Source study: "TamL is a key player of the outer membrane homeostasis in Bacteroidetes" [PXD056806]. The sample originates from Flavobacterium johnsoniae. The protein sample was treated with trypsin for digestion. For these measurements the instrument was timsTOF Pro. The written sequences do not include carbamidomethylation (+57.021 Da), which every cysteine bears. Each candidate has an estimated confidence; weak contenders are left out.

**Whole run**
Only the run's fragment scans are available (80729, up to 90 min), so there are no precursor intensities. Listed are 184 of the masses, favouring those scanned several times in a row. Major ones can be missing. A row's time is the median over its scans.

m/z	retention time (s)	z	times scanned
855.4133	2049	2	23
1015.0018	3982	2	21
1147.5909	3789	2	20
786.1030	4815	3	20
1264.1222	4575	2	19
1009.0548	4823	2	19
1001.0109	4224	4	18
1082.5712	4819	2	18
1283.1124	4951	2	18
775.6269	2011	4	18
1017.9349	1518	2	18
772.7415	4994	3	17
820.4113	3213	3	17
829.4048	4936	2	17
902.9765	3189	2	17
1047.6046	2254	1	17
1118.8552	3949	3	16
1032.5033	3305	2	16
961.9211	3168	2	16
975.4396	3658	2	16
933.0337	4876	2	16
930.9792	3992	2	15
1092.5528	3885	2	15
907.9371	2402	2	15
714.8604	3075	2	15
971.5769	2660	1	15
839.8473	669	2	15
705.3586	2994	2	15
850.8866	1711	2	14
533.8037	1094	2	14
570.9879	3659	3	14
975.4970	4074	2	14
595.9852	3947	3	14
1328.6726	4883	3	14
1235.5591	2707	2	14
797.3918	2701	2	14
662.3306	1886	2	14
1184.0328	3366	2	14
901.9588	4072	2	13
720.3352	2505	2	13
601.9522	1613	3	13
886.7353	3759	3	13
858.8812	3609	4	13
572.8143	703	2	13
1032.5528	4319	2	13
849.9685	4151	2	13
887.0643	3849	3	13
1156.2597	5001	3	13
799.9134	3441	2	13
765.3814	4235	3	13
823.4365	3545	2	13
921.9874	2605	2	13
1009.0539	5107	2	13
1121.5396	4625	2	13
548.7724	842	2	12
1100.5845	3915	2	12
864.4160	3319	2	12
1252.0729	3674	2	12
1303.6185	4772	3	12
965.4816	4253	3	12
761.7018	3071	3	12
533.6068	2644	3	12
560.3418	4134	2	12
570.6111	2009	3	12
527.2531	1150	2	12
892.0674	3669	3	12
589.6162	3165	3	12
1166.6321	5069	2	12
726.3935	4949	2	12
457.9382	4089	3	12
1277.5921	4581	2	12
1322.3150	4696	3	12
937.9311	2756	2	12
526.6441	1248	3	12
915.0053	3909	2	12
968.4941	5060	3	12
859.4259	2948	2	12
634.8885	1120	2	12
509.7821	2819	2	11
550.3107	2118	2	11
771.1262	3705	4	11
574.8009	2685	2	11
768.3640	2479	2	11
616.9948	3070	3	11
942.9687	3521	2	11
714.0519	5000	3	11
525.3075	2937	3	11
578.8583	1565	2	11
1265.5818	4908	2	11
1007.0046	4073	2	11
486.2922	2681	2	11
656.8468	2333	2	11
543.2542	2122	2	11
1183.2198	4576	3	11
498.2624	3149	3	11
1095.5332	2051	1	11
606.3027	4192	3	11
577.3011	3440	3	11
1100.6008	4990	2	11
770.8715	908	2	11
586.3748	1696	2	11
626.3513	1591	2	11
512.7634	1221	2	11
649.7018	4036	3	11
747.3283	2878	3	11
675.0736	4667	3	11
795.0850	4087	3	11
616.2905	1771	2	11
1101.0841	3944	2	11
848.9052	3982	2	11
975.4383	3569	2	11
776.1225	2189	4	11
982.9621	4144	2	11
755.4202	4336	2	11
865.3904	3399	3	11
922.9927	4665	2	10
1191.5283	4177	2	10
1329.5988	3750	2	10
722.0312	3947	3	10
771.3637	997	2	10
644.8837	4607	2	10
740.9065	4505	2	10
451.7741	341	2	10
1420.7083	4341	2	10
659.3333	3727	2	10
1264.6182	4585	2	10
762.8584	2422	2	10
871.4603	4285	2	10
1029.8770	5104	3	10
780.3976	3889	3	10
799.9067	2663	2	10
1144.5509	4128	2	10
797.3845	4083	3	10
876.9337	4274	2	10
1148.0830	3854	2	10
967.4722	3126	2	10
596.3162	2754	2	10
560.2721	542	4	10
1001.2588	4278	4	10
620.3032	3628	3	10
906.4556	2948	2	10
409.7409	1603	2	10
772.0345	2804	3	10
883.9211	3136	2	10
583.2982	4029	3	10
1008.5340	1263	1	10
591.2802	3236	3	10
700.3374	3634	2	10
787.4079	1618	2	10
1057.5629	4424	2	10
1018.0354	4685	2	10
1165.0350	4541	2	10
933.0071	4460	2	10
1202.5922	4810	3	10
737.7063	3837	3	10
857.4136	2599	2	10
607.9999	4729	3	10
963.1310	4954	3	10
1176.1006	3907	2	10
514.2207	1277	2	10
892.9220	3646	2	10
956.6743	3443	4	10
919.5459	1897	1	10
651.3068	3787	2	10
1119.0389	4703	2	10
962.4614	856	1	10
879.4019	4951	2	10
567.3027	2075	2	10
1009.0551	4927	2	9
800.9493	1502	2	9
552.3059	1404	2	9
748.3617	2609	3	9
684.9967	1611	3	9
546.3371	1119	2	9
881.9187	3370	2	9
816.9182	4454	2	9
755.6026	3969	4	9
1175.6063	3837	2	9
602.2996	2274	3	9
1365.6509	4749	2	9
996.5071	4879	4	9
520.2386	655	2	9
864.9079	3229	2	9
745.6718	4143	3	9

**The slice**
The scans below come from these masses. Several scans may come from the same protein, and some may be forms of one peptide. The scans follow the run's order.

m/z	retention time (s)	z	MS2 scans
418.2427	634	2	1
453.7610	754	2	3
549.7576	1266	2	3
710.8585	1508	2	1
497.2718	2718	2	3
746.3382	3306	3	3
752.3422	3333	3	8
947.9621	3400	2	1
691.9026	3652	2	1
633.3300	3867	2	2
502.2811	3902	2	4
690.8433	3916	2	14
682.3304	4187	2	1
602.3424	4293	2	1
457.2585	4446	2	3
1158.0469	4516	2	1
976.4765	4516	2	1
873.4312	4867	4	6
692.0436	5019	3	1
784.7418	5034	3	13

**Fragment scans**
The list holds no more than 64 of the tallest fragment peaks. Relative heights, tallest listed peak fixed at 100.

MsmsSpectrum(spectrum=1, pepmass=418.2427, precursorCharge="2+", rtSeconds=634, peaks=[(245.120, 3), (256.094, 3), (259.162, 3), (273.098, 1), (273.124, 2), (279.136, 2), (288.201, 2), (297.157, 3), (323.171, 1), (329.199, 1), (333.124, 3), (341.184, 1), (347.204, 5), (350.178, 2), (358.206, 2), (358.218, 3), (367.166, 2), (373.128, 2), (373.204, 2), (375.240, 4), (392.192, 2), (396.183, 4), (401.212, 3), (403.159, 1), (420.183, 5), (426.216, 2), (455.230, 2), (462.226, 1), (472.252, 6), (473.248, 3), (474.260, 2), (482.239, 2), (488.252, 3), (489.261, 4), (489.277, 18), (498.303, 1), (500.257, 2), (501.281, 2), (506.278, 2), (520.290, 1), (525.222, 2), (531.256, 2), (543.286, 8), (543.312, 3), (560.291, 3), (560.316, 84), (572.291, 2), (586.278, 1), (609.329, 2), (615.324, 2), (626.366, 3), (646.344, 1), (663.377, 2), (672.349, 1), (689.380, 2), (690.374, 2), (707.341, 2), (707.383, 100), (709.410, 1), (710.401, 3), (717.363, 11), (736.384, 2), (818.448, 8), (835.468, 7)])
Identified fragments:
| m/z | ion |
|---|---|
| 288.20 | y2 +LR |
| 375.24 | y3 +S |
| 489.28 | y4 +N |
| 560.32 | y5 +A |
| 707.38 | y6 +F |
| 347.20 | b3 +KFA |
| 358.21 | y3-NH3 |
| 472.25 | y4-NH3 |
| 543.29 | y5-NH3 |
| 689.38 | y6-H2O |
| 329.20 | b3-H2O |
| 531.26 | b5-NH3 |
What it could be:
* KFANSLR (almost certain, 99%)
Protein: RagB/SusD domain protein (Fjoh_0404, A5FMX2)

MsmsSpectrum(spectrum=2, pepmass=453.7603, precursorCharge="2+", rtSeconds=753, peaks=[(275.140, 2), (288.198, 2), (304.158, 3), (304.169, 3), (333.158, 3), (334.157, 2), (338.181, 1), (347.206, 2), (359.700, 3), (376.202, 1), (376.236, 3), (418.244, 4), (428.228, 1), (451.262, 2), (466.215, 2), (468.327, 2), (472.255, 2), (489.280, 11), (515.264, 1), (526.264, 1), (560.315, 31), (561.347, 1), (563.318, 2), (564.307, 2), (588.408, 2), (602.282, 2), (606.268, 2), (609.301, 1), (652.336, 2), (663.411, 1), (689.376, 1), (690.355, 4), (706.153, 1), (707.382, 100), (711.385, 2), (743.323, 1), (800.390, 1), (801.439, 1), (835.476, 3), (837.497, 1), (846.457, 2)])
Relative to scan 1, the neutral mass is about 71.04 Da heavier. Recurring here: that scan's y2, y4, y5 and y6. Shifted by that mass: that scan's b3 to 418.24 (b4 here).
Identified fragments:
| m/z | ion |
|---|---|
| 288.20 | y2 +LR |
| 489.28 | y4 +NS |
| 560.32 | y5 +A |
| 707.38 | y6 +F |
| 835.48 | y7 +K |
| 347.21 | b3 +AKF |
| 418.24 | b4 +A |
| 472.26 | y4-NH3 |
| 689.38 | y6-H2O |
| 690.36 | y6-NH3 |
| 515.26 | b5-NH3 |
What it could be:
* AKFANSLR (almost certain, 99%)
Protein: RagB/SusD domain protein (Fjoh_0404, A5FMX2)

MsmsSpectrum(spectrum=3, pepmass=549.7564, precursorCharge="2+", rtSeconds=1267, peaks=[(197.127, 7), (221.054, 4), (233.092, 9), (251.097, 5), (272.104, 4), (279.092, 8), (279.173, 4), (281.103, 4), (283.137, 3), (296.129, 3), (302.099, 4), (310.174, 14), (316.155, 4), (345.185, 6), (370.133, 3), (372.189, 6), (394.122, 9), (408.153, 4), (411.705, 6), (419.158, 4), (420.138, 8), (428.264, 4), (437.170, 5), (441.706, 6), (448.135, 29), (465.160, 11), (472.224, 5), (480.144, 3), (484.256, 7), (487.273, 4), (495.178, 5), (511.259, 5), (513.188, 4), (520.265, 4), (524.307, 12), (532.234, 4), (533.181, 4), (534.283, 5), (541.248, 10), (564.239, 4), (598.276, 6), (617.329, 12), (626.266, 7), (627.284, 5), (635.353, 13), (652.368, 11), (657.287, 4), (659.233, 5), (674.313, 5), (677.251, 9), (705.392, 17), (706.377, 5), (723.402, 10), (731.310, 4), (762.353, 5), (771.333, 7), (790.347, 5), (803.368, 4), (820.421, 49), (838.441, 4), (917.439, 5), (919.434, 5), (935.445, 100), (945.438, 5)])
Identified fragments:
| m/z | ion |
|---|---|
| 310.17 | y2 +YK |
| 705.39 | y6 |
| 820.42 | y7 +D |
| 935.45 | y8 +D |
| 279.09 | b2 +YD |
| 394.12 | b3 +D |
| 465.16 | b4 +A |
| 617.33 | y5-NH3 |
| 917.44 | y8-H2O |
| 659.23 | b6-NH3 |
| 771.33 | b7-H2O |
| 541.25 | parent-NH3^2 |
| 197.13 | T(-18.01)I internal |
| 283.14 | AQT(-18.01) internal |
| 302.10 | DDA internal |
What it could be:
* YDDAQT(-18.01)IYK (less likely, 25%)
* YDD(-18.01)AQTIYK (less likely, 15%)
Protein: RagB/SusD domain protein (Fjoh_0404, A5FMX2), if the peptide is right

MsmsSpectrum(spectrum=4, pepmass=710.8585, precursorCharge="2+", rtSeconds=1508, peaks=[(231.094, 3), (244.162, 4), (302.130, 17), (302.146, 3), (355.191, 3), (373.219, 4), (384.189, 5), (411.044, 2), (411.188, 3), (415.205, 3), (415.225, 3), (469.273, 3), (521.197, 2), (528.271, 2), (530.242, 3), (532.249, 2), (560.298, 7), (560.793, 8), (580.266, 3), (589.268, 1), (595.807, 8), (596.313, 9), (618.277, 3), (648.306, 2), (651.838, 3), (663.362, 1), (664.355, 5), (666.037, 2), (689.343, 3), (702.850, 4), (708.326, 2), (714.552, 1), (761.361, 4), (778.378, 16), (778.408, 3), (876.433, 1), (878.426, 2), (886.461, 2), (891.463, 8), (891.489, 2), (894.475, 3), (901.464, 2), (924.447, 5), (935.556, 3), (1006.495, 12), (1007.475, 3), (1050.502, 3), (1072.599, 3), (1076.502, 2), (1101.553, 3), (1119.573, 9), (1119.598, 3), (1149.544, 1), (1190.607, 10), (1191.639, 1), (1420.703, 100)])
Identified fragments:
| m/z | ion |
|---|---|
| 244.16 | y2 +PK |
| 469.27 | y4 +PQ |
| 663.36 | y6 +GH |
| 778.38 | y7 +D |
| 891.46 | y8 +I |
| 1006.50 | y9 +D |
| 1119.57 | y10 +L |
| 560.30 | y10^2 |
| 1190.61 | y11 +A |
| 595.81 | y11^2 |
| 231.09 | b2 +TE |
| 302.13 | b3 +A |
| 415.23 | b4 +L |
| 530.24 | b5 +D |
| 589.27 | b11^2 |
| 355.19 | y3-NH3 |
| 761.36 | y7-NH3 |
| 1101.55 | y10-H2O |
| 580.27 | b11-H2O^2 |
| 1420.70 | parent |
| 596.31 | y11^2 13C |
What it could be:
* TEALDIDGHPQPK (almost certain, 99%)
Protein: RagB/SusD domain protein (Fjoh_0404, A5FMX2)

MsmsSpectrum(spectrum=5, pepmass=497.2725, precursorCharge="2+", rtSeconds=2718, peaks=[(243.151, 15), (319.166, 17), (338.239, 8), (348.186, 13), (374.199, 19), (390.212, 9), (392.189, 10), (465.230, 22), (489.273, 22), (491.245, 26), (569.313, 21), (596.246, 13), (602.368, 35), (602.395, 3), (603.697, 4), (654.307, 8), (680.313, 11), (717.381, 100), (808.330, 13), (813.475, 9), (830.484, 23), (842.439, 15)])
Identified fragments:
| m/z | ion |
|---|---|
| 319.17 | y3 +SGR |
| 390.21 | y4 +A |
| 489.27 | y5 +V |
| 602.37 | y6 +L |
| 717.38 | y7 +D |
| 830.48 | y8 +L |
| 392.19 | b3 +YLD |
What it could be:
* YLDLVASGR (highly likely, 90%)
* YIDLVASGR (less likely, 10%)
Protein: RagB/SusD domain protein (Fjoh_0404, A5FMX2)

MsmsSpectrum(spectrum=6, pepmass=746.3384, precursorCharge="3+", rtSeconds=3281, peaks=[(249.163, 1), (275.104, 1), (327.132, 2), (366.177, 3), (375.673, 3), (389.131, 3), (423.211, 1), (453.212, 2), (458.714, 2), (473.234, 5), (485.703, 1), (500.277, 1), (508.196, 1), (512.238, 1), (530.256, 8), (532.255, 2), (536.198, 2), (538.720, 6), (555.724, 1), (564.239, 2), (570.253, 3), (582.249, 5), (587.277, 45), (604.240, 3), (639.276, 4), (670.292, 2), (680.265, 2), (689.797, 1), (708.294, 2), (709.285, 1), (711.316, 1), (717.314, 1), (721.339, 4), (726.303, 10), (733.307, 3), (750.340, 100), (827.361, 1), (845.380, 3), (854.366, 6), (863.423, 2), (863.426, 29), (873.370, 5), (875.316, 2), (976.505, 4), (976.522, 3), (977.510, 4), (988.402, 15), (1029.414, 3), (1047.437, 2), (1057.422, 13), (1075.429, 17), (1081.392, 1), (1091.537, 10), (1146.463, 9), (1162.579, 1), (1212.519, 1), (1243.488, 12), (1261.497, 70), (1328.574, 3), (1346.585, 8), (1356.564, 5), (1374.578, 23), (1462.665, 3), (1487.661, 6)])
Identified fragments:
| m/z | ion |
|---|---|
| 473.23 | y4 |
| 530.26 | y5 +G |
| 587.28 | y6 +G |
| 750.34 | y7 +Y |
| 375.67 | y7^2 |
| 863.43 | y8 +I |
| 976.51 | y9 +L |
| 1091.54 | y10 +D |
| 1162.58 | y11 +A |
| 366.18 | b3 +LDH |
| 453.21 | b4 +S |
| 582.25 | b5 +E |
| 639.28 | b6 +G |
| 726.30 | b7 +S |
| 873.37 | b8 +F |
| 988.40 | b9 +D |
| 1075.43 | b10 +S |
| 1146.46 | b11 +A |
| 1261.50 | b12 +D |
| 1374.58 | b13 +L |
| 1487.66 | b14 +I |
| 854.37 | b16^2 +YG |
| 512.24 | y5-H2O |
| 570.25 | y6-NH3 |
| 733.31 | y7-NH3 |
| 423.21 | y8-H2O^2 |
| 564.24 | b5-H2O |
| 708.29 | b7-H2O |
| 485.70 | b9-H2O^2 |
| 1057.42 | b10-H2O |
| 1243.49 | b12-H2O |
| 1356.56 | b13-H2O |
| 845.38 | b16-H2O^2 |
| 1047.44 | a10 |
| 1346.59 | a13 |
| 389.13 | DSAD internal |
| 977.51 | y9 13C |
What it could be:
* LDHSEGSFDSADLIYGGDT(-18.01)QK (about even, 60%)
* LDHSEGSFDSADLIYGGD(-18.01)TQK (less likely, 30%)
Protein: RagB/SusD domain protein (Fjoh_0404, A5FMX2)

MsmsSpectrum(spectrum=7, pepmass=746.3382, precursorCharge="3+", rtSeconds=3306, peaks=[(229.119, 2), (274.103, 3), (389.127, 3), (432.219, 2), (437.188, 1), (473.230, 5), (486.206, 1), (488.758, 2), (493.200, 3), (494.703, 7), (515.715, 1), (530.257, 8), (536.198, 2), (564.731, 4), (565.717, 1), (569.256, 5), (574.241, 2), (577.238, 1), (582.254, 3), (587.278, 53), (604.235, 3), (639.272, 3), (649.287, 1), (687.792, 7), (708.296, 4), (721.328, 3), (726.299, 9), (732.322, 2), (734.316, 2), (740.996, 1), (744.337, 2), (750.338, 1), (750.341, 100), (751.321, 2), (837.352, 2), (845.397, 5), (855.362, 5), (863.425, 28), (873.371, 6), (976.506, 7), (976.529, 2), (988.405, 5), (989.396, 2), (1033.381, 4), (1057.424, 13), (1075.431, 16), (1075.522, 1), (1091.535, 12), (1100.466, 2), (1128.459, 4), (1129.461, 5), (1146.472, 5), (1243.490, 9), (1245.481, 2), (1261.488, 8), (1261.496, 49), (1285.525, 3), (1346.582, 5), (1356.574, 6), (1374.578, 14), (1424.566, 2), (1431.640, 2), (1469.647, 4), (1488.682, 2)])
Identified fragments:
| m/z | ion |
|---|---|
| 473.23 | y4 |
| 530.26 | y5 +G |
| 587.28 | y6 +G |
| 750.34 | y7 +Y |
| 863.43 | y8 +I |
| 432.22 | y8^2 |
| 976.51 | y9 +L |
| 488.76 | y9^2 |
| 1091.54 | y10 +D |
| 229.12 | b2 +LD |
| 582.25 | b5 +HSE |
| 639.27 | b6 +G |
| 726.30 | b7 +S |
| 873.37 | b8 +F |
| 437.19 | b8^2 |
| 988.41 | b9 +D |
| 494.70 | b9^2 |
| 1075.43 | b10 +S |
| 1146.47 | b11 +A |
| 1261.50 | b12 +D |
| 1374.58 | b13 +L |
| 687.79 | b13^2 |
| 744.34 | b14^2 +I |
| 732.32 | y7-H2O |
| 708.30 | b7-H2O |
| 855.36 | b8-H2O |
| 1057.42 | b10-H2O |
| 1128.46 | b11-H2O |
| 564.73 | b11-H2O^2 |
| 1243.49 | b12-H2O |
| 1356.57 | b13-H2O |
| 1469.65 | b14-H2O |
| 1346.58 | a13 |
| 274.10 | SEG internal |
| 389.13 | DSAD internal |
| 1129.46 | b11-H2O 13C |
What it could be:
* LDHSEGSFDSADLIYGGDT(-18.01)QK (about even, 60%)
* LDHSEGSFDSADLIYGGD(-18.01)TQK (less likely, 30%)
Protein: RagB/SusD domain protein (Fjoh_0404, A5FMX2)

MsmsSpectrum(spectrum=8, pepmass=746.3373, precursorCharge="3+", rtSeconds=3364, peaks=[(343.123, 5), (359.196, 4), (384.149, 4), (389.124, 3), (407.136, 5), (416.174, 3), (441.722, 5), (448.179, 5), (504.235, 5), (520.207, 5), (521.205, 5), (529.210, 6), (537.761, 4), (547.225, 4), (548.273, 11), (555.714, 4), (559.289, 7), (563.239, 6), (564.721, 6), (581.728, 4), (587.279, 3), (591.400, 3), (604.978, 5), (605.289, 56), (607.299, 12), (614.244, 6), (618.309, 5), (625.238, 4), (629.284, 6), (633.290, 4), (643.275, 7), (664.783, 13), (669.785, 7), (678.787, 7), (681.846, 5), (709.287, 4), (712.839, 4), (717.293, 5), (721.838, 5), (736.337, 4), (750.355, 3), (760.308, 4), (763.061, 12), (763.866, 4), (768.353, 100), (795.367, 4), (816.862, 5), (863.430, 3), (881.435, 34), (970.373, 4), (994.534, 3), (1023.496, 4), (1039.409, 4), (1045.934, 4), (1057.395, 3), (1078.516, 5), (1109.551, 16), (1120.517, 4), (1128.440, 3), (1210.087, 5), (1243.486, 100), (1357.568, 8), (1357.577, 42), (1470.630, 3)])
Identified fragments:
| m/z | ion |
|---|---|
| 548.27 | y5 |
| 605.29 | y6 +G |
| 768.35 | y7 +Y |
| 881.44 | y8 +I |
| 994.53 | y9 +L |
| 1109.55 | y10 +D |
| 970.37 | b9 |
| 529.21 | b10^2 +S |
| 1128.44 | b11 +A |
| 1243.49 | b12 +D |
| 678.79 | b13^2 +L |
| 816.86 | b15^2 +IY |
| 1045.93 | b20^2 |
| 359.20 | y3-NH3 |
| 587.28 | y6-H2O |
| 750.36 | y7-H2O |
| 863.43 | y8-H2O |
| 1039.41 | b10-H2O |
| 520.21 | b10-H2O^2 |
| 669.79 | b13-H2O^2 |
| 343.12 | S(-18.01)EGS internal |
What it could be:
* LDHS(-18.01)EGSFDSADLIYGGDTQK (less likely, 10%)
* LDHSEGS(-18.01)FDSADLIYGGDTQK (less likely, 10%)
* LDHSEGSFD(-18.01)SADLIYGGDTQK (less likely, 5%)
* LD(-18.01)HSEGSFDSADLIYGGDTQK (less likely, 5%)
Protein: RagB/SusD domain protein (Fjoh_0404, A5FMX2), if the peptide is right

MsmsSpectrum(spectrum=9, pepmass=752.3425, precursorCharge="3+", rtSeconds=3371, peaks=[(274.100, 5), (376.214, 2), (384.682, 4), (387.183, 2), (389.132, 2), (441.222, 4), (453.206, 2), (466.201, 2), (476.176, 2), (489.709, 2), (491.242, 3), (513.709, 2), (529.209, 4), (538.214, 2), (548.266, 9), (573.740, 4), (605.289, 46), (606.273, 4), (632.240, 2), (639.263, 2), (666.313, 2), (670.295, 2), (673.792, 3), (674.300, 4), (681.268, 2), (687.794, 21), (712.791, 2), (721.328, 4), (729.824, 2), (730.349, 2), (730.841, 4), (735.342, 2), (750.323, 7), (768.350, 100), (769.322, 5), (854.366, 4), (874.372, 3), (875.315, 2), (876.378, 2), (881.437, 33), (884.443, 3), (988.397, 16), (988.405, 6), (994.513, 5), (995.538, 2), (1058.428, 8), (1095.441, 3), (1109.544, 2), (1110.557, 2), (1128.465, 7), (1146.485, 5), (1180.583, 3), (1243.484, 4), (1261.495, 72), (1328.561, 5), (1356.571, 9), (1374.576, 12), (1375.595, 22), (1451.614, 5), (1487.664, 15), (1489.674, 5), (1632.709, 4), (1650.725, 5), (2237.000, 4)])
Identified fragments:
| m/z | ion |
|---|---|
| 376.21 | y3 +TQK |
| 491.24 | y4 +D |
| 548.27 | y5 +G |
| 605.29 | y6 +G |
| 768.35 | y7 +Y |
| 384.68 | y7^2 |
| 881.44 | y8 +I |
| 441.22 | y8^2 |
| 994.51 | y9 +L |
| 1109.54 | y10 +D |
| 1180.58 | y11 +A |
| 453.21 | b4 |
| 639.26 | b6 +EG |
| 988.40 | b9 +SFD |
| 538.21 | b10^2 +S |
| 1146.49 | b11 +A |
| 573.74 | b11^2 |
| 1261.50 | b12 +D |
| 1374.58 | b13 +L |
| 687.79 | b13^2 |
| 1487.66 | b14 +I |
| 1650.73 | b15 +Y |
| 854.37 | b16^2 +G |
| 529.21 | b10-H2O^2 |
| 1128.47 | b11-H2O |
| 1243.48 | b12-H2O |
| 1356.57 | b13-H2O |
| 735.34 | b14-H2O^2 |
| 1632.71 | b15-H2O |
| 274.10 | SEG internal |
| 389.13 | DSAD internal |
| 1110.56 | y10 13C |
What it could be:
* LDHSEGSFDSADLIYGGDTQK (almost certain, 99%)
Protein: RagB/SusD domain protein (Fjoh_0404, A5FMX2)

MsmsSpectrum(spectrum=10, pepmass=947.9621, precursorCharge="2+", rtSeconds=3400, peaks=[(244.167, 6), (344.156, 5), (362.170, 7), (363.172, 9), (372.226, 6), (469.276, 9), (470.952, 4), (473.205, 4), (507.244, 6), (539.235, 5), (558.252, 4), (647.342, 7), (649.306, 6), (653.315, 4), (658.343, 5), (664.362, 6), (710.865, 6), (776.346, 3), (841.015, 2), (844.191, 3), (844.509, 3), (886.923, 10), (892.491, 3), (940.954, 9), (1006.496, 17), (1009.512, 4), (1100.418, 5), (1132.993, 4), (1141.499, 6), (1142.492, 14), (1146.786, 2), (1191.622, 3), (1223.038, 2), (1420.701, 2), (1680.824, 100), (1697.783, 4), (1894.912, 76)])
Relative to scan 4, the neutral mass is about 474.21 Da heavier. Recurring here: that scan's y2, y4 and y9. Shifted by that mass: that scan's b3 to 776.35 (b7 here).
Identified fragments:
| m/z | ion |
|---|---|
| 244.17 | y2 +PK |
| 372.23 | y3 +Q |
| 469.28 | y4 +P |
| 1006.50 | y9 |
| 1420.70 | y13 |
| 710.87 | y13^2 |
| 1680.82 | y15 +PY |
| 776.35 | b7 |
| 558.25 | b5-H2O |
| 1894.91 | parent |
| 362.17 | PYT internal |
What it could be:
* DVPYTEALDIDGHPQPK (highly likely, 90%)
Protein: RagB/SusD domain protein (Fjoh_0404, A5FMX2)

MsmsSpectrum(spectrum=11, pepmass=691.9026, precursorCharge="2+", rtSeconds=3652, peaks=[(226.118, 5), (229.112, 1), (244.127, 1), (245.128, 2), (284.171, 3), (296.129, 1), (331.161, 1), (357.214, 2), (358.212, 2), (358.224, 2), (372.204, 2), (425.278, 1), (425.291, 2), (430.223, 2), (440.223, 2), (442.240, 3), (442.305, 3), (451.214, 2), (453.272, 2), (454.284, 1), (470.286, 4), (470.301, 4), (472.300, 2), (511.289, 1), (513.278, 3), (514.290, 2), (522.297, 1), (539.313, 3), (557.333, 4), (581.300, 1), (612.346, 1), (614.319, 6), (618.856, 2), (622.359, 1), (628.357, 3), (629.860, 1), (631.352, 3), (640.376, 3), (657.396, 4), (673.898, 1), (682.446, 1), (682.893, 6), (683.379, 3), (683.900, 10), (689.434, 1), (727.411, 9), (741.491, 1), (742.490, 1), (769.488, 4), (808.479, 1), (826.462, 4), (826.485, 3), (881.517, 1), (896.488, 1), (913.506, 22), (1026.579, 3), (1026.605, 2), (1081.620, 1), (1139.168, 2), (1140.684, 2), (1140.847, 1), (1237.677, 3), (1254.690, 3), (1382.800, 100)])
Identified fragments:
| m/z | ion |
|---|---|
| 284.17 | y2 +HK |
| 442.24 | y4 +AS |
| 513.28 | y5 +A |
| 614.32 | y6 +T |
| 727.41 | y7 +L |
| 826.49 | y8 +V |
| 913.51 | y9 +S |
| 1026.61 | y10 +L |
| 1254.69 | y12 +DL |
| 244.13 | b2 +KD |
| 357.21 | b3 +L |
| 470.30 | b4 +L |
| 557.33 | b5 +S |
| 769.49 | b7 +VL |
| 618.86 | b12^2 |
| 808.48 | y8-H2O |
| 896.49 | y9-NH3 |
| 1237.68 | y12-NH3 |
| 226.12 | b2-H2O |
| 453.27 | b4-NH3 |
| 539.31 | b5-H2O |
| 1081.62 | b11-H2O |
| 442.31 | a4 |
| 741.49 | a7 |
| 682.89 | parent-H2O^2 |
| 683.38 | parent-NH3^2 |
| 1382.80 | parent |
| 331.16 | TAAS internal |
What it could be:
* KDLLSVLTAASHK (almost certain, 99%)
Protein: RagB/SusD domain protein (Fjoh_0404, A5FMX2)

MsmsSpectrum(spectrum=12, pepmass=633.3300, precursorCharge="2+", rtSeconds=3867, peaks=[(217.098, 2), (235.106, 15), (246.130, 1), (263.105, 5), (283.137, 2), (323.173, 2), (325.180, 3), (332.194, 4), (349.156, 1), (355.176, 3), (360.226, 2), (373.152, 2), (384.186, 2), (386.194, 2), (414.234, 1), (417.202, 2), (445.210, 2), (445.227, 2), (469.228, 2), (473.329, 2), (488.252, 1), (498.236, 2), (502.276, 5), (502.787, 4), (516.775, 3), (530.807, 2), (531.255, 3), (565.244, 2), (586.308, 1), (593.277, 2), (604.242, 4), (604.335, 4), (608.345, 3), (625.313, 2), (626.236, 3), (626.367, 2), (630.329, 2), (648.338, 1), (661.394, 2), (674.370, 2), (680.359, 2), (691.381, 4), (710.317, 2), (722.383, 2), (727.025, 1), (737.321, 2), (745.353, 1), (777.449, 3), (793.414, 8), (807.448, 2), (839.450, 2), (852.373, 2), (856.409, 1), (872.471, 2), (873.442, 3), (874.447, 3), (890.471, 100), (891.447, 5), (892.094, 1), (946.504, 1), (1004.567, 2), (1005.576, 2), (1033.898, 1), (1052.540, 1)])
Identified fragments:
| m/z | ion |
|---|---|
| 360.23 | y3 +VNK |
| 608.35 | y5 +TF |
| 722.38 | y6 +N |
| 793.41 | y7 +A |
| 890.47 | y8 +P |
| 502.28 | y9^2 +L |
| 263.11 | b2 +DF |
| 872.47 | y8-H2O |
| 873.44 | y8-NH3 |
| 235.11 | a2 |
| 283.14 | PAN internal |
| 384.19 | PANT internal |
| 531.26 | PANTF internal |
| 630.33 | PANTFV internal |
What it could be:
* DFLPANTFVNK (almost certain, 99%)
Protein: RagB/SusD domain protein (Fjoh_0404, A5FMX2)

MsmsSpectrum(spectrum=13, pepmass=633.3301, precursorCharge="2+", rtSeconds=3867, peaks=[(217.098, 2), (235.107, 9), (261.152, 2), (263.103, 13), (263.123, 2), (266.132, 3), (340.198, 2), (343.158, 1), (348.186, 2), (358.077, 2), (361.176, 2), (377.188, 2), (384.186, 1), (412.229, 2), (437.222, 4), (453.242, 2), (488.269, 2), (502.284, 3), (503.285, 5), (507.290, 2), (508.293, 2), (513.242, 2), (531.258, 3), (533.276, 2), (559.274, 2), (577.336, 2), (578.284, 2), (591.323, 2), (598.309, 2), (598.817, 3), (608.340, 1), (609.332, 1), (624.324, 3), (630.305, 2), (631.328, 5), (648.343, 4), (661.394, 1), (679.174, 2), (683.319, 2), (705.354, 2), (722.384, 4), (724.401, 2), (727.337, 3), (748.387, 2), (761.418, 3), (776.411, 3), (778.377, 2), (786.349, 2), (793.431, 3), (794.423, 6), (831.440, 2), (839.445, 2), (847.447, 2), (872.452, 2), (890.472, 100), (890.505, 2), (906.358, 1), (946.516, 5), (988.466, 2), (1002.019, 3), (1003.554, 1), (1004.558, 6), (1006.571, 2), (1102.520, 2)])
Same precursor as scan 12 and at about the same time. Shared peaks include that scan's b2, y5, y6, y7, y8 and y9^2.
Identified fragments:
| m/z | ion |
|---|---|
| 261.15 | y2 +NK |
| 507.29 | y4 +FV |
| 608.34 | y5 +T |
| 722.38 | y6 +N |
| 793.43 | y7 +A |
| 890.47 | y8 +P |
| 1003.55 | y9 +L |
| 502.28 | y9^2 |
| 263.10 | b2 +DF |
| 591.32 | y5-NH3 |
| 705.35 | y6-NH3 |
| 872.45 | y8-H2O |
| 437.22 | y8-NH3^2 |
| 988.47 | b9-NH3 |
| 1102.52 | b10-NH3 |
| 235.11 | a2 |
| 348.19 | a3 |
| 624.32 | parent-H2O^2 |
| 384.19 | PANT internal |
| 531.26 | PANTF internal |
What it could be:
* DFLPANTFVNK (almost certain, 99%)
Protein: RagB/SusD domain protein (Fjoh_0404, A5FMX2)

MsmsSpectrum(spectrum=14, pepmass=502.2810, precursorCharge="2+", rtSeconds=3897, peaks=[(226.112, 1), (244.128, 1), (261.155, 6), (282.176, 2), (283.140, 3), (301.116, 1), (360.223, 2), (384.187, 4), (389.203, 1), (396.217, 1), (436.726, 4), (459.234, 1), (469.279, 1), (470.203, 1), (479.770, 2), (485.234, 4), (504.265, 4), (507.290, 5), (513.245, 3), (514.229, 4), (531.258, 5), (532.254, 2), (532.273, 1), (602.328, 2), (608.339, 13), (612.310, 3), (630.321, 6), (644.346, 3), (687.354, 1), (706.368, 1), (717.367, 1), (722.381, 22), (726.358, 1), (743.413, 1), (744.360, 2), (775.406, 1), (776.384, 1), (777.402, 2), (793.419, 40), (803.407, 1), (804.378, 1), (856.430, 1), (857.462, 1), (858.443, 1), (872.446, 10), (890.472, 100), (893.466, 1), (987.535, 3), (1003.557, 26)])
Relative to scan 12, the neutral mass is about 262.10 Da lighter. Recurring here: that scan's y3, y5, y6, y7 and y8.
Identified fragments:
| m/z | ion |
|---|---|
| 261.16 | y2 +NK |
| 360.22 | y3 +V |
| 507.29 | y4 +F |
| 608.34 | y5 +T |
| 722.38 | y6 +N |
| 793.42 | y7 +A |
| 890.47 | y8 +P |
| 282.18 | b3 +LPA |
| 396.22 | b4 +N |
| 644.35 | b6 +TF |
| 743.41 | b7 +V |
| 857.46 | b8 +N |
| 244.13 | y2-NH3 |
| 775.41 | y7-H2O |
| 776.38 | y7-NH3 |
| 1003.56 | parent |
| 283.14 | PAN internal |
| 384.19 | PANT internal |
| 531.26 | PANTF internal |
| 630.32 | PANTFV internal |
What it could be:
* LPANTFVNK (almost certain, 99%)
Protein: RagB/SusD domain protein (Fjoh_0404, A5FMX2)

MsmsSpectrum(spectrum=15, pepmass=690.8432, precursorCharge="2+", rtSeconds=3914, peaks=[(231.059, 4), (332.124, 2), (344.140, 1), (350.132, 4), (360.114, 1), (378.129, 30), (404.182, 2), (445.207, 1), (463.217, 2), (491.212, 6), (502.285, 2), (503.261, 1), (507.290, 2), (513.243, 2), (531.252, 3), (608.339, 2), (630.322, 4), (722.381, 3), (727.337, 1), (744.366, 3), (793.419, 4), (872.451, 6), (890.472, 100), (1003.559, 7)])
Compared with scan 13, the neutral mass is about 115.03 Da heavier. Recurring here: that scan's y4, y5, y6, y7, y8, y9 and y9^2. Shifted by that mass: that scan's b2 to 378.13 (b3 here).
Identified fragments:
| m/z | ion |
|---|---|
| 507.29 | y4 |
| 608.34 | y5 +T |
| 722.38 | y6 +N |
| 793.42 | y7 +A |
| 890.47 | y8 +P |
| 1003.56 | y9 +L |
| 502.29 | y9^2 |
| 231.06 | b2 +DD |
| 378.13 | b3 +F |
| 491.21 | b4 +L |
| 360.11 | b3-H2O |
| 350.13 | a3 |
| 463.22 | a4 |
| 531.25 | PANTF internal |
| 630.32 | PANTFV internal |
What it could be:
* DDFLPANTFVNK (almost certain, 99%)
Protein: RagB/SusD domain protein (Fjoh_0404, A5FMX2)

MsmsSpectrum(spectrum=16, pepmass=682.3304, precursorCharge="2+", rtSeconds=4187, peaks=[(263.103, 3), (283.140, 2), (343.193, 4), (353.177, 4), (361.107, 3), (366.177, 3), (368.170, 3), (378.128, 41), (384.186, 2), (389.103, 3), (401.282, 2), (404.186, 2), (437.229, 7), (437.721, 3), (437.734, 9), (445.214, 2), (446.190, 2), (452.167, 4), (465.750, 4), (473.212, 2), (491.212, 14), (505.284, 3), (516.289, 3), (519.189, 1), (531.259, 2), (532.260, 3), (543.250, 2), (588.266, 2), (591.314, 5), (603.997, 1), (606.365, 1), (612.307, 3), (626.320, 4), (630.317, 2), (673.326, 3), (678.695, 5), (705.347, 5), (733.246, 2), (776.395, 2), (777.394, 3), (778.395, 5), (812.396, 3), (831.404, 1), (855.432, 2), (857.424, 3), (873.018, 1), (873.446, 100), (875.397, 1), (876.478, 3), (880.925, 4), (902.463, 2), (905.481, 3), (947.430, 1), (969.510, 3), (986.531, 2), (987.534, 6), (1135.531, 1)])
Compared with scan 15, the neutral mass is about 17.03 Da lighter. The peaks in common include that scan's b3 and b4. Shifted by that mass: scan 15's y5 to 591.31, y6 to 705.35, y7 to 776.40, y8 to 873.45, y9 to 986.53.
Identified fragments:
| m/z | ion |
|---|---|
| 343.19 | y3 +VN(-17.03)K |
| 591.31 | y5 +TF |
| 705.35 | y6 +N |
| 353.18 | y6^2 |
| 776.40 | y7 +A |
| 873.45 | y8 +P |
| 437.23 | y8^2 |
| 986.53 | y9 +L |
| 378.13 | b3 +DDF |
| 491.21 | b4 +L |
| 588.27 | b5 +P |
| 855.43 | y8-H2O |
| 969.51 | y9-NH3 |
| 673.33 | parent-H2O^2 |
| 263.10 | DF internal |
| 283.14 | PAN internal |
| 384.19 | PANT internal |
| 531.26 | PANTF internal |
What it could be:
* DDFLPANTFVN(-17.03)K (more likely than not, 70%)
Protein: RagB/SusD domain protein (Fjoh_0404, A5FMX2), if the peptide is right

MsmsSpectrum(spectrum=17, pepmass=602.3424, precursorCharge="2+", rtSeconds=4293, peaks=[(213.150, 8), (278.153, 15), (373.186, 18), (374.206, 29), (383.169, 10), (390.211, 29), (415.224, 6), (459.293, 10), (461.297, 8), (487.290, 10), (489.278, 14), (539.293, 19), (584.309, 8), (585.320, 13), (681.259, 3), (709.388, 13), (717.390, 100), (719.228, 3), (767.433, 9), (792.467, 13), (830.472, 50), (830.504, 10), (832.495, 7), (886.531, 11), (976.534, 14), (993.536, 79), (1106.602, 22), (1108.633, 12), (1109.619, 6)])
Against scan 5, this peptide measures about 210.14 Da heavier. The peaks in common include scan 5's y4, y5, y7 and y8.
Identified fragments:
| m/z | ion |
|---|---|
| 390.21 | y4 |
| 489.28 | y5 +V |
| 717.39 | y7 +DL |
| 830.47 | y8 +L |
| 993.54 | y9 +Y |
| 374.21 | b3 +PLY |
| 487.29 | b4 +L |
| 373.19 | y4-NH3 |
| 584.31 | b5-H2O |
| 459.29 | a4 |
What it could be:
* PLYLDLVASGR (highly likely, 90%)
* PLYIDLVASGR (less likely, 10%)
Protein: RagB/SusD domain protein (Fjoh_0404, A5FMX2)

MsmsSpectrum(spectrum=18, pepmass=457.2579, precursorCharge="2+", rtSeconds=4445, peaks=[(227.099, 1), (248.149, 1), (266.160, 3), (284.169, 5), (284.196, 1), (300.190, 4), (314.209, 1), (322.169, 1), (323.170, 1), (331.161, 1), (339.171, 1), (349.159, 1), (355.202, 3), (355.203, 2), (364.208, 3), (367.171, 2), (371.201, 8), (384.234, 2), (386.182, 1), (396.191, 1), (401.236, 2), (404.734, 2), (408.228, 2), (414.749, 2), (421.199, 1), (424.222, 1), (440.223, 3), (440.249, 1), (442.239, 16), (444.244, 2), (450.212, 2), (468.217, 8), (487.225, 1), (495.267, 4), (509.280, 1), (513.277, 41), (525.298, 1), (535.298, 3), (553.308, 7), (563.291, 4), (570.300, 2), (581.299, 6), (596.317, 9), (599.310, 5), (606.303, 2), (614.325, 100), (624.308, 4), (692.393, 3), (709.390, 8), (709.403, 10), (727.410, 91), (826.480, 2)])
Relative to scan 11, this peptide measures about 469.29 Da lighter. Recurring here: that scan's y2, y4, y5, y6, y7 and y8. Shifted by that mass: that scan's b7 to 300.19 (b3 here).
Identified fragments:
| m/z | ion |
|---|---|
| 284.17 | y2 +HK |
| 371.20 | y3 +S |
| 442.24 | y4 +A |
| 513.28 | y5 +A |
| 614.33 | y6 +T |
| 727.41 | y7 +L |
| 364.21 | y7^2 |
| 826.48 | y8 +V |
| 300.19 | b3 +SVL |
| 401.24 | b4 +T |
| 266.16 | y2-H2O |
| 424.22 | y4-H2O |
| 495.27 | y5-H2O |
| 596.32 | y6-H2O |
| 709.40 | y7-H2O |
| 355.20 | y7-H2O^2 |
| 404.73 | y8-H2O^2 |
| 525.30 | b6-H2O |
| 314.21 | VLT internal |
| 331.16 | TAAS internal |
| 367.17 | AASH internal |
What it could be:
* SVLTAASHK (almost certain, 99%)
Protein: RagB/SusD domain protein (Fjoh_0404, A5FMX2)

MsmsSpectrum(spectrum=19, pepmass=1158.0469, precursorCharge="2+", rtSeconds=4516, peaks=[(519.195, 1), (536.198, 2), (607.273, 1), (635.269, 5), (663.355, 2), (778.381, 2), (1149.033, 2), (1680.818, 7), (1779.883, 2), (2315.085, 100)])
Identified fragments:
| m/z | ion |
|---|---|
| 663.36 | y6 |
| 778.38 | y7 +D |
| 1680.82 | y15 |
| 1779.88 | y16 +V |
| 536.20 | b5 |
| 635.27 | b6 +V |
| 607.27 | a6 |
| 1149.03 | parent-H2O^2 |
| 2315.09 | parent |
What it could be:
* DTFGDVPYTEALDIDGHPQPK (about even, 60%)
Protein: RagB/SusD domain protein (Fjoh_0404, A5FMX2), if the peptide is right

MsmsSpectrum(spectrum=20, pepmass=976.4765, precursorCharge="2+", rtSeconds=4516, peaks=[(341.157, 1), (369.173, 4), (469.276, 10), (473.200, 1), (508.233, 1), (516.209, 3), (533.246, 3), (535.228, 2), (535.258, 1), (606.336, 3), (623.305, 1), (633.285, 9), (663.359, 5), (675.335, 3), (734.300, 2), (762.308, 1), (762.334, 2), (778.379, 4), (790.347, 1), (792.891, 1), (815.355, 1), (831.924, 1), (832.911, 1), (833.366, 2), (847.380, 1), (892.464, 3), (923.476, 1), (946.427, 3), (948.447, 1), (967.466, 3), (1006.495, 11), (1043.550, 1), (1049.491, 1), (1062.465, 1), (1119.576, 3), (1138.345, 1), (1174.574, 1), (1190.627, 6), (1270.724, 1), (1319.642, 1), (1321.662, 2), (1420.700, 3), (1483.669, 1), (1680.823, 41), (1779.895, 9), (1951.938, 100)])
Relative to scan 10, the neutral mass is about 57.03 Da heavier. Recurring here: that scan's y4, y9, y13 and y15. Moved by the same mass: scan 10's b7 to 833.37 (b8 here).
Identified fragments:
| m/z | ion |
|---|---|
| 469.28 | y4 |
| 606.34 | y5 +H |
| 663.36 | y6 +G |
| 778.38 | y7 +D |
| 1006.50 | y9 +DI |
| 1119.58 | y10 +L |
| 1190.63 | y11 +A |
| 1319.64 | y12 +E |
| 1420.70 | y13 +T |
| 1680.82 | y15 +PY |
| 1779.90 | y16 +V |
| 369.17 | b4 |
| 633.29 | b6 +YT |
| 762.33 | b7 +E |
| 833.37 | b8 +A |
| 1174.57 | b11 +LDI |
| 1483.67 | b14 +DGH |
| 831.92 | y15-H2O^2 |
| 815.36 | b8-H2O |
| 967.47 | parent-H2O^2 |
| 1951.94 | parent |
| 675.34 | PYTEAL internal |
What it could be:
* GDVPYTEALDIDGHPQPK (almost certain, 99%)
Protein: RagB/SusD domain protein (Fjoh_0404, A5FMX2)

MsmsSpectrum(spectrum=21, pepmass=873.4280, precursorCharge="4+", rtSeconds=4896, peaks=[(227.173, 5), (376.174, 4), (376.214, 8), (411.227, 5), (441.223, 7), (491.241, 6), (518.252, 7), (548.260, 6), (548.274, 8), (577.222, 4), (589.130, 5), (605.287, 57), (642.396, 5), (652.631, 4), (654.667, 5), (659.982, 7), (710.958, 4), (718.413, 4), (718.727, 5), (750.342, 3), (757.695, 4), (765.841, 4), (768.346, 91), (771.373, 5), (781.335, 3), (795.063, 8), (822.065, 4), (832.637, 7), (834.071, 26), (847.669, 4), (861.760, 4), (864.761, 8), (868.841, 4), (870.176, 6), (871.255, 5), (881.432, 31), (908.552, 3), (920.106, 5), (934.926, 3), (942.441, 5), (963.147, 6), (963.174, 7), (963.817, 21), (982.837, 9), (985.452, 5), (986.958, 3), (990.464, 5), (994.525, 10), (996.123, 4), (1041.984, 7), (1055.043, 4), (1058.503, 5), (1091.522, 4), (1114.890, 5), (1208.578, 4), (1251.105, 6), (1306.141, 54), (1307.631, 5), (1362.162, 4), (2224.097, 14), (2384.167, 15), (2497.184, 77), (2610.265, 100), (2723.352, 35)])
Compared with scan 9, the neutral mass is about 1235.68 Da heavier. The peaks in common include scan 9's y3, y4, y5, y6, y7, y8, y8^2 and y9. Moved by the same mass: scan 9's b9 to 2224.10 (b21 here), b12 to 2497.18 (b24 here), b13 to 2610.27 (b25 here), b14 to 2723.35 (b26 here).
Identified fragments:
| m/z | ion |
|---|---|
| 376.21 | y3 +TQK |
| 491.24 | y4 +D |
| 548.27 | y5 +G |
| 605.29 | y6 +G |
| 768.35 | y7 +Y |
| 881.43 | y8 +I |
| 441.22 | y8^2 |
| 994.53 | y9 +L |
| 654.67 | b19^3 |
| 1055.04 | b20^2 +F |
| 2224.10 | b21 +D |
| 2497.18 | b24 +SAD |
| 2610.27 | b25 +L |
| 2723.35 | b26 +I |
| 1362.16 | b26^2 |
| 750.34 | y7-H2O |
| 1091.52 | y10-H2O |
| 411.23 | b4-H2O |
What it could be:
* DLLSVLTAASHKLDHSEGSFDSADLIYGGDTQK (highly likely, 90%)
Protein: RagB/SusD domain protein (Fjoh_0404, A5FMX2)

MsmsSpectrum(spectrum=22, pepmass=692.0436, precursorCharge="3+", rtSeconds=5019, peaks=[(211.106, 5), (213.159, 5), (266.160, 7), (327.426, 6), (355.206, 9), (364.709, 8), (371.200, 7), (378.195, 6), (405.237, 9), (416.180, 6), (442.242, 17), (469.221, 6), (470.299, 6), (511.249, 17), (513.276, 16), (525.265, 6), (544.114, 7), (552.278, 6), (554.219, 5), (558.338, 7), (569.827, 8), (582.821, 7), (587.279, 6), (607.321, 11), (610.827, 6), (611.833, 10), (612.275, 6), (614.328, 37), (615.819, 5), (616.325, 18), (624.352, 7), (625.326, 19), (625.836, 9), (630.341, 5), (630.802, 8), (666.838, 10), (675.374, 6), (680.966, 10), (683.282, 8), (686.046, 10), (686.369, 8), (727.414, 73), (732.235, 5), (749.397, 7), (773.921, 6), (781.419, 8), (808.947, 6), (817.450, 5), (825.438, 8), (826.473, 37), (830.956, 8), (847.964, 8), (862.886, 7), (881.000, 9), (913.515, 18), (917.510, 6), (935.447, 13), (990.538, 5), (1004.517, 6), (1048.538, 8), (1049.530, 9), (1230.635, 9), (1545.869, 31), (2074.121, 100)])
Against scan 11, this peptide measures about 691.32 Da heavier. Shared peaks include scan 11's y4, y5, y6, y7, y8 and y9. Shifted by that mass: scan 11's b2 to 935.45 (b8 here), b3 to 1048.54 (b9 here).
Identified fragments:
| m/z | ion |
|---|---|
| 371.20 | y3 +SHK |
| 442.24 | y4 +A |
| 513.28 | y5 +A |
| 614.33 | y6 +T |
| 727.41 | y7 +L |
| 826.47 | y8 +V |
| 913.52 | y9 +S |
| 1545.87 | y14 |
| 416.18 | b4 |
| 935.45 | b8 |
| 1048.54 | b9 +L |
| 781.42 | b14^2 |
| 266.16 | y2-H2O |
| 355.21 | y7-H2O^2 |
| 405.24 | y8-NH3^2 |
| 511.25 | b5-H2O |
| 1230.64 | b11-H2O |
| 615.82 | b11-H2O^2 |
| 616.33 | b11-NH3^2 |
| 686.05 | parent-H2O^3 |
| 686.37 | parent-NH3^3 |
| 2074.12 | parent |
| 213.16 | VL internal |
| 470.30 | KDLL internal |
What it could be:
* DAQTIYKDLLSVLTAASHK (almost certain, 99%)
Protein: RagB/SusD domain protein (Fjoh_0404, A5FMX2)

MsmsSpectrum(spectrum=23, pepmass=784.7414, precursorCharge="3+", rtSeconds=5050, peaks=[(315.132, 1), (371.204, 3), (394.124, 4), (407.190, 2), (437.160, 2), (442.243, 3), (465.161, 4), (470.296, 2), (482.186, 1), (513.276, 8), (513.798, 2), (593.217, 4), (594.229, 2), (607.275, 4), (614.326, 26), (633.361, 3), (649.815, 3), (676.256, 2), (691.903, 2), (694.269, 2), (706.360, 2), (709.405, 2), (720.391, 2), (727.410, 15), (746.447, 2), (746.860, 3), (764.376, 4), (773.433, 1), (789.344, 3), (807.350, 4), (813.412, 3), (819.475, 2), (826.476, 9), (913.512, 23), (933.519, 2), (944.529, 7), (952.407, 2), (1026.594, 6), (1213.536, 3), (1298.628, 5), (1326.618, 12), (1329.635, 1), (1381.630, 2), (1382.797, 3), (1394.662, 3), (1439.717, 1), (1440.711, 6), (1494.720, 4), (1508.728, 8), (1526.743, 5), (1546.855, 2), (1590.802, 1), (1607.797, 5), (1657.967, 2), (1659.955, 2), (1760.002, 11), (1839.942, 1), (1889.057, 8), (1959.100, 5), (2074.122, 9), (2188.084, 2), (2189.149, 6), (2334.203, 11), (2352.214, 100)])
Against scan 22, the neutral mass is about 278.09 Da heavier. Shared peaks include scan 22's y3, y4, y5, y6, y7, y8 and y9. Shifted by that mass: scan 22's b4 to 694.27 (b6 here), b8 to 1213.54 (b10 here), b9 to 1326.62 (b11 here).
Identified fragments:
| m/z | ion |
|---|---|
| 371.20 | y3 +SHK |
| 442.24 | y4 +A |
| 513.28 | y5 +A |
| 614.33 | y6 +T |
| 727.41 | y7 +L |
| 826.48 | y8 +V |
| 913.51 | y9 +S |
| 1026.59 | y10 +L |
| 513.80 | y10^2 |
| 1382.80 | y13 +KDL |
| 691.90 | y13^2 |
| 773.43 | y14^2 +Y |
| 1760.00 | y16 +TI |
| 944.53 | y17^2 +Q |
| 1959.10 | y18 +A |
| 2074.12 | y19 +D |
| 2189.15 | y20 +D |
| 394.12 | b3 +YDD |
| 465.16 | b4 +A |
| 593.22 | b5 +Q |
| 694.27 | b6 +T |
| 807.35 | b7 +I |
| 1213.54 | b10 +YKD |
| 607.28 | b10^2 |
| 1326.62 | b11 +L |
| 1439.72 | b12 +L |
| 1526.74 | b13 +S |
| 813.41 | b14^2 +V |
| 1839.94 | b16 +LT |
| 709.41 | y7-H2O |
| 676.26 | b6-H2O |
| 789.34 | b7-H2O |
| 952.41 | b8-H2O |
| 1508.73 | b13-H2O |
| 1607.80 | b14-H2O |
| 2188.08 | b20-H2O |
| 1298.63 | a11 |
| 2352.21 | parent |
| 315.13 | DAQ internal |
| 407.19 | YKD internal |
| 470.30 | KDLL internal |
What it could be:
* YDDAQTIYKDLLSVLTAASHK (almost certain, 99%)
Protein: RagB/SusD domain protein (Fjoh_0404, A5FMX2)

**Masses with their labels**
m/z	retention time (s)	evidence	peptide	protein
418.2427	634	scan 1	KFANSLR	RagB/SusD domain protein (A5FMX2)
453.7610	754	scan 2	AKFANSLR	RagB/SusD domain protein (A5FMX2)
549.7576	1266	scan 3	YDDAQT(-18.01)IYK (only a guess)	RagB/SusD domain protein (A5FMX2), if the peptide is right
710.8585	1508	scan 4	TEALDIDGHPQPK	RagB/SusD domain protein (A5FMX2)
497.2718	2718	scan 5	YLDLVASGR	RagB/SusD domain protein (A5FMX2)
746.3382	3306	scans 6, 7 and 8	LDHSEGSFDSADLIYGGDT(-18.01)QK (site uncertain)	RagB/SusD domain protein (A5FMX2)
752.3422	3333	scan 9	LDHSEGSFDSADLIYGGDTQK	RagB/SusD domain protein (A5FMX2)
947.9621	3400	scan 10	DVPYTEALDIDGHPQPK	RagB/SusD domain protein (A5FMX2)
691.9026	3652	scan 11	KDLLSVLTAASHK	RagB/SusD domain protein (A5FMX2)
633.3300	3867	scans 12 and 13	DFLPANTFVNK	RagB/SusD domain protein (A5FMX2)
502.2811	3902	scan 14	LPANTFVNK	RagB/SusD domain protein (A5FMX2)
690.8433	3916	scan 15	DDFLPANTFVNK	RagB/SusD domain protein (A5FMX2)
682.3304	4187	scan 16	DDFLPANTFVN(-17.03)K (uncertain)	RagB/SusD domain protein (A5FMX2), if the peptide is right
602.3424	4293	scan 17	PLYLDLVASGR	RagB/SusD domain protein (A5FMX2)
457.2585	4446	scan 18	SVLTAASHK	RagB/SusD domain protein (A5FMX2)
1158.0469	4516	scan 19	DTFGDVPYTEALDIDGHPQPK (uncertain)	RagB/SusD domain protein (A5FMX2), if the peptide is right
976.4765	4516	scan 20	GDVPYTEALDIDGHPQPK	RagB/SusD domain protein (A5FMX2)
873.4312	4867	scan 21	DLLSVLTAASHKLDHSEGSFDSADLIYGGDTQK	RagB/SusD domain protein (A5FMX2)
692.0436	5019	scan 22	DAQTIYKDLLSVLTAASHK	RagB/SusD domain protein (A5FMX2)
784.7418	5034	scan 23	YDDAQTIYKDLLSVLTAASHK	RagB/SusD domain protein (A5FMX2)

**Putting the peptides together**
- Scans 1, 2, 4, 5, 6, 7, 9, 10, 11, 12, 13, 14, 15, 17, 18, 20, 21, 22 and 23: 16 peptides of RagB/SusD domain protein (Fjoh_0404, A5FMX2). These scans cover residues 150-209, 211-218 and 266-288 of its 488 residues. Scans 3, 8, 16 and 19 may belong here too.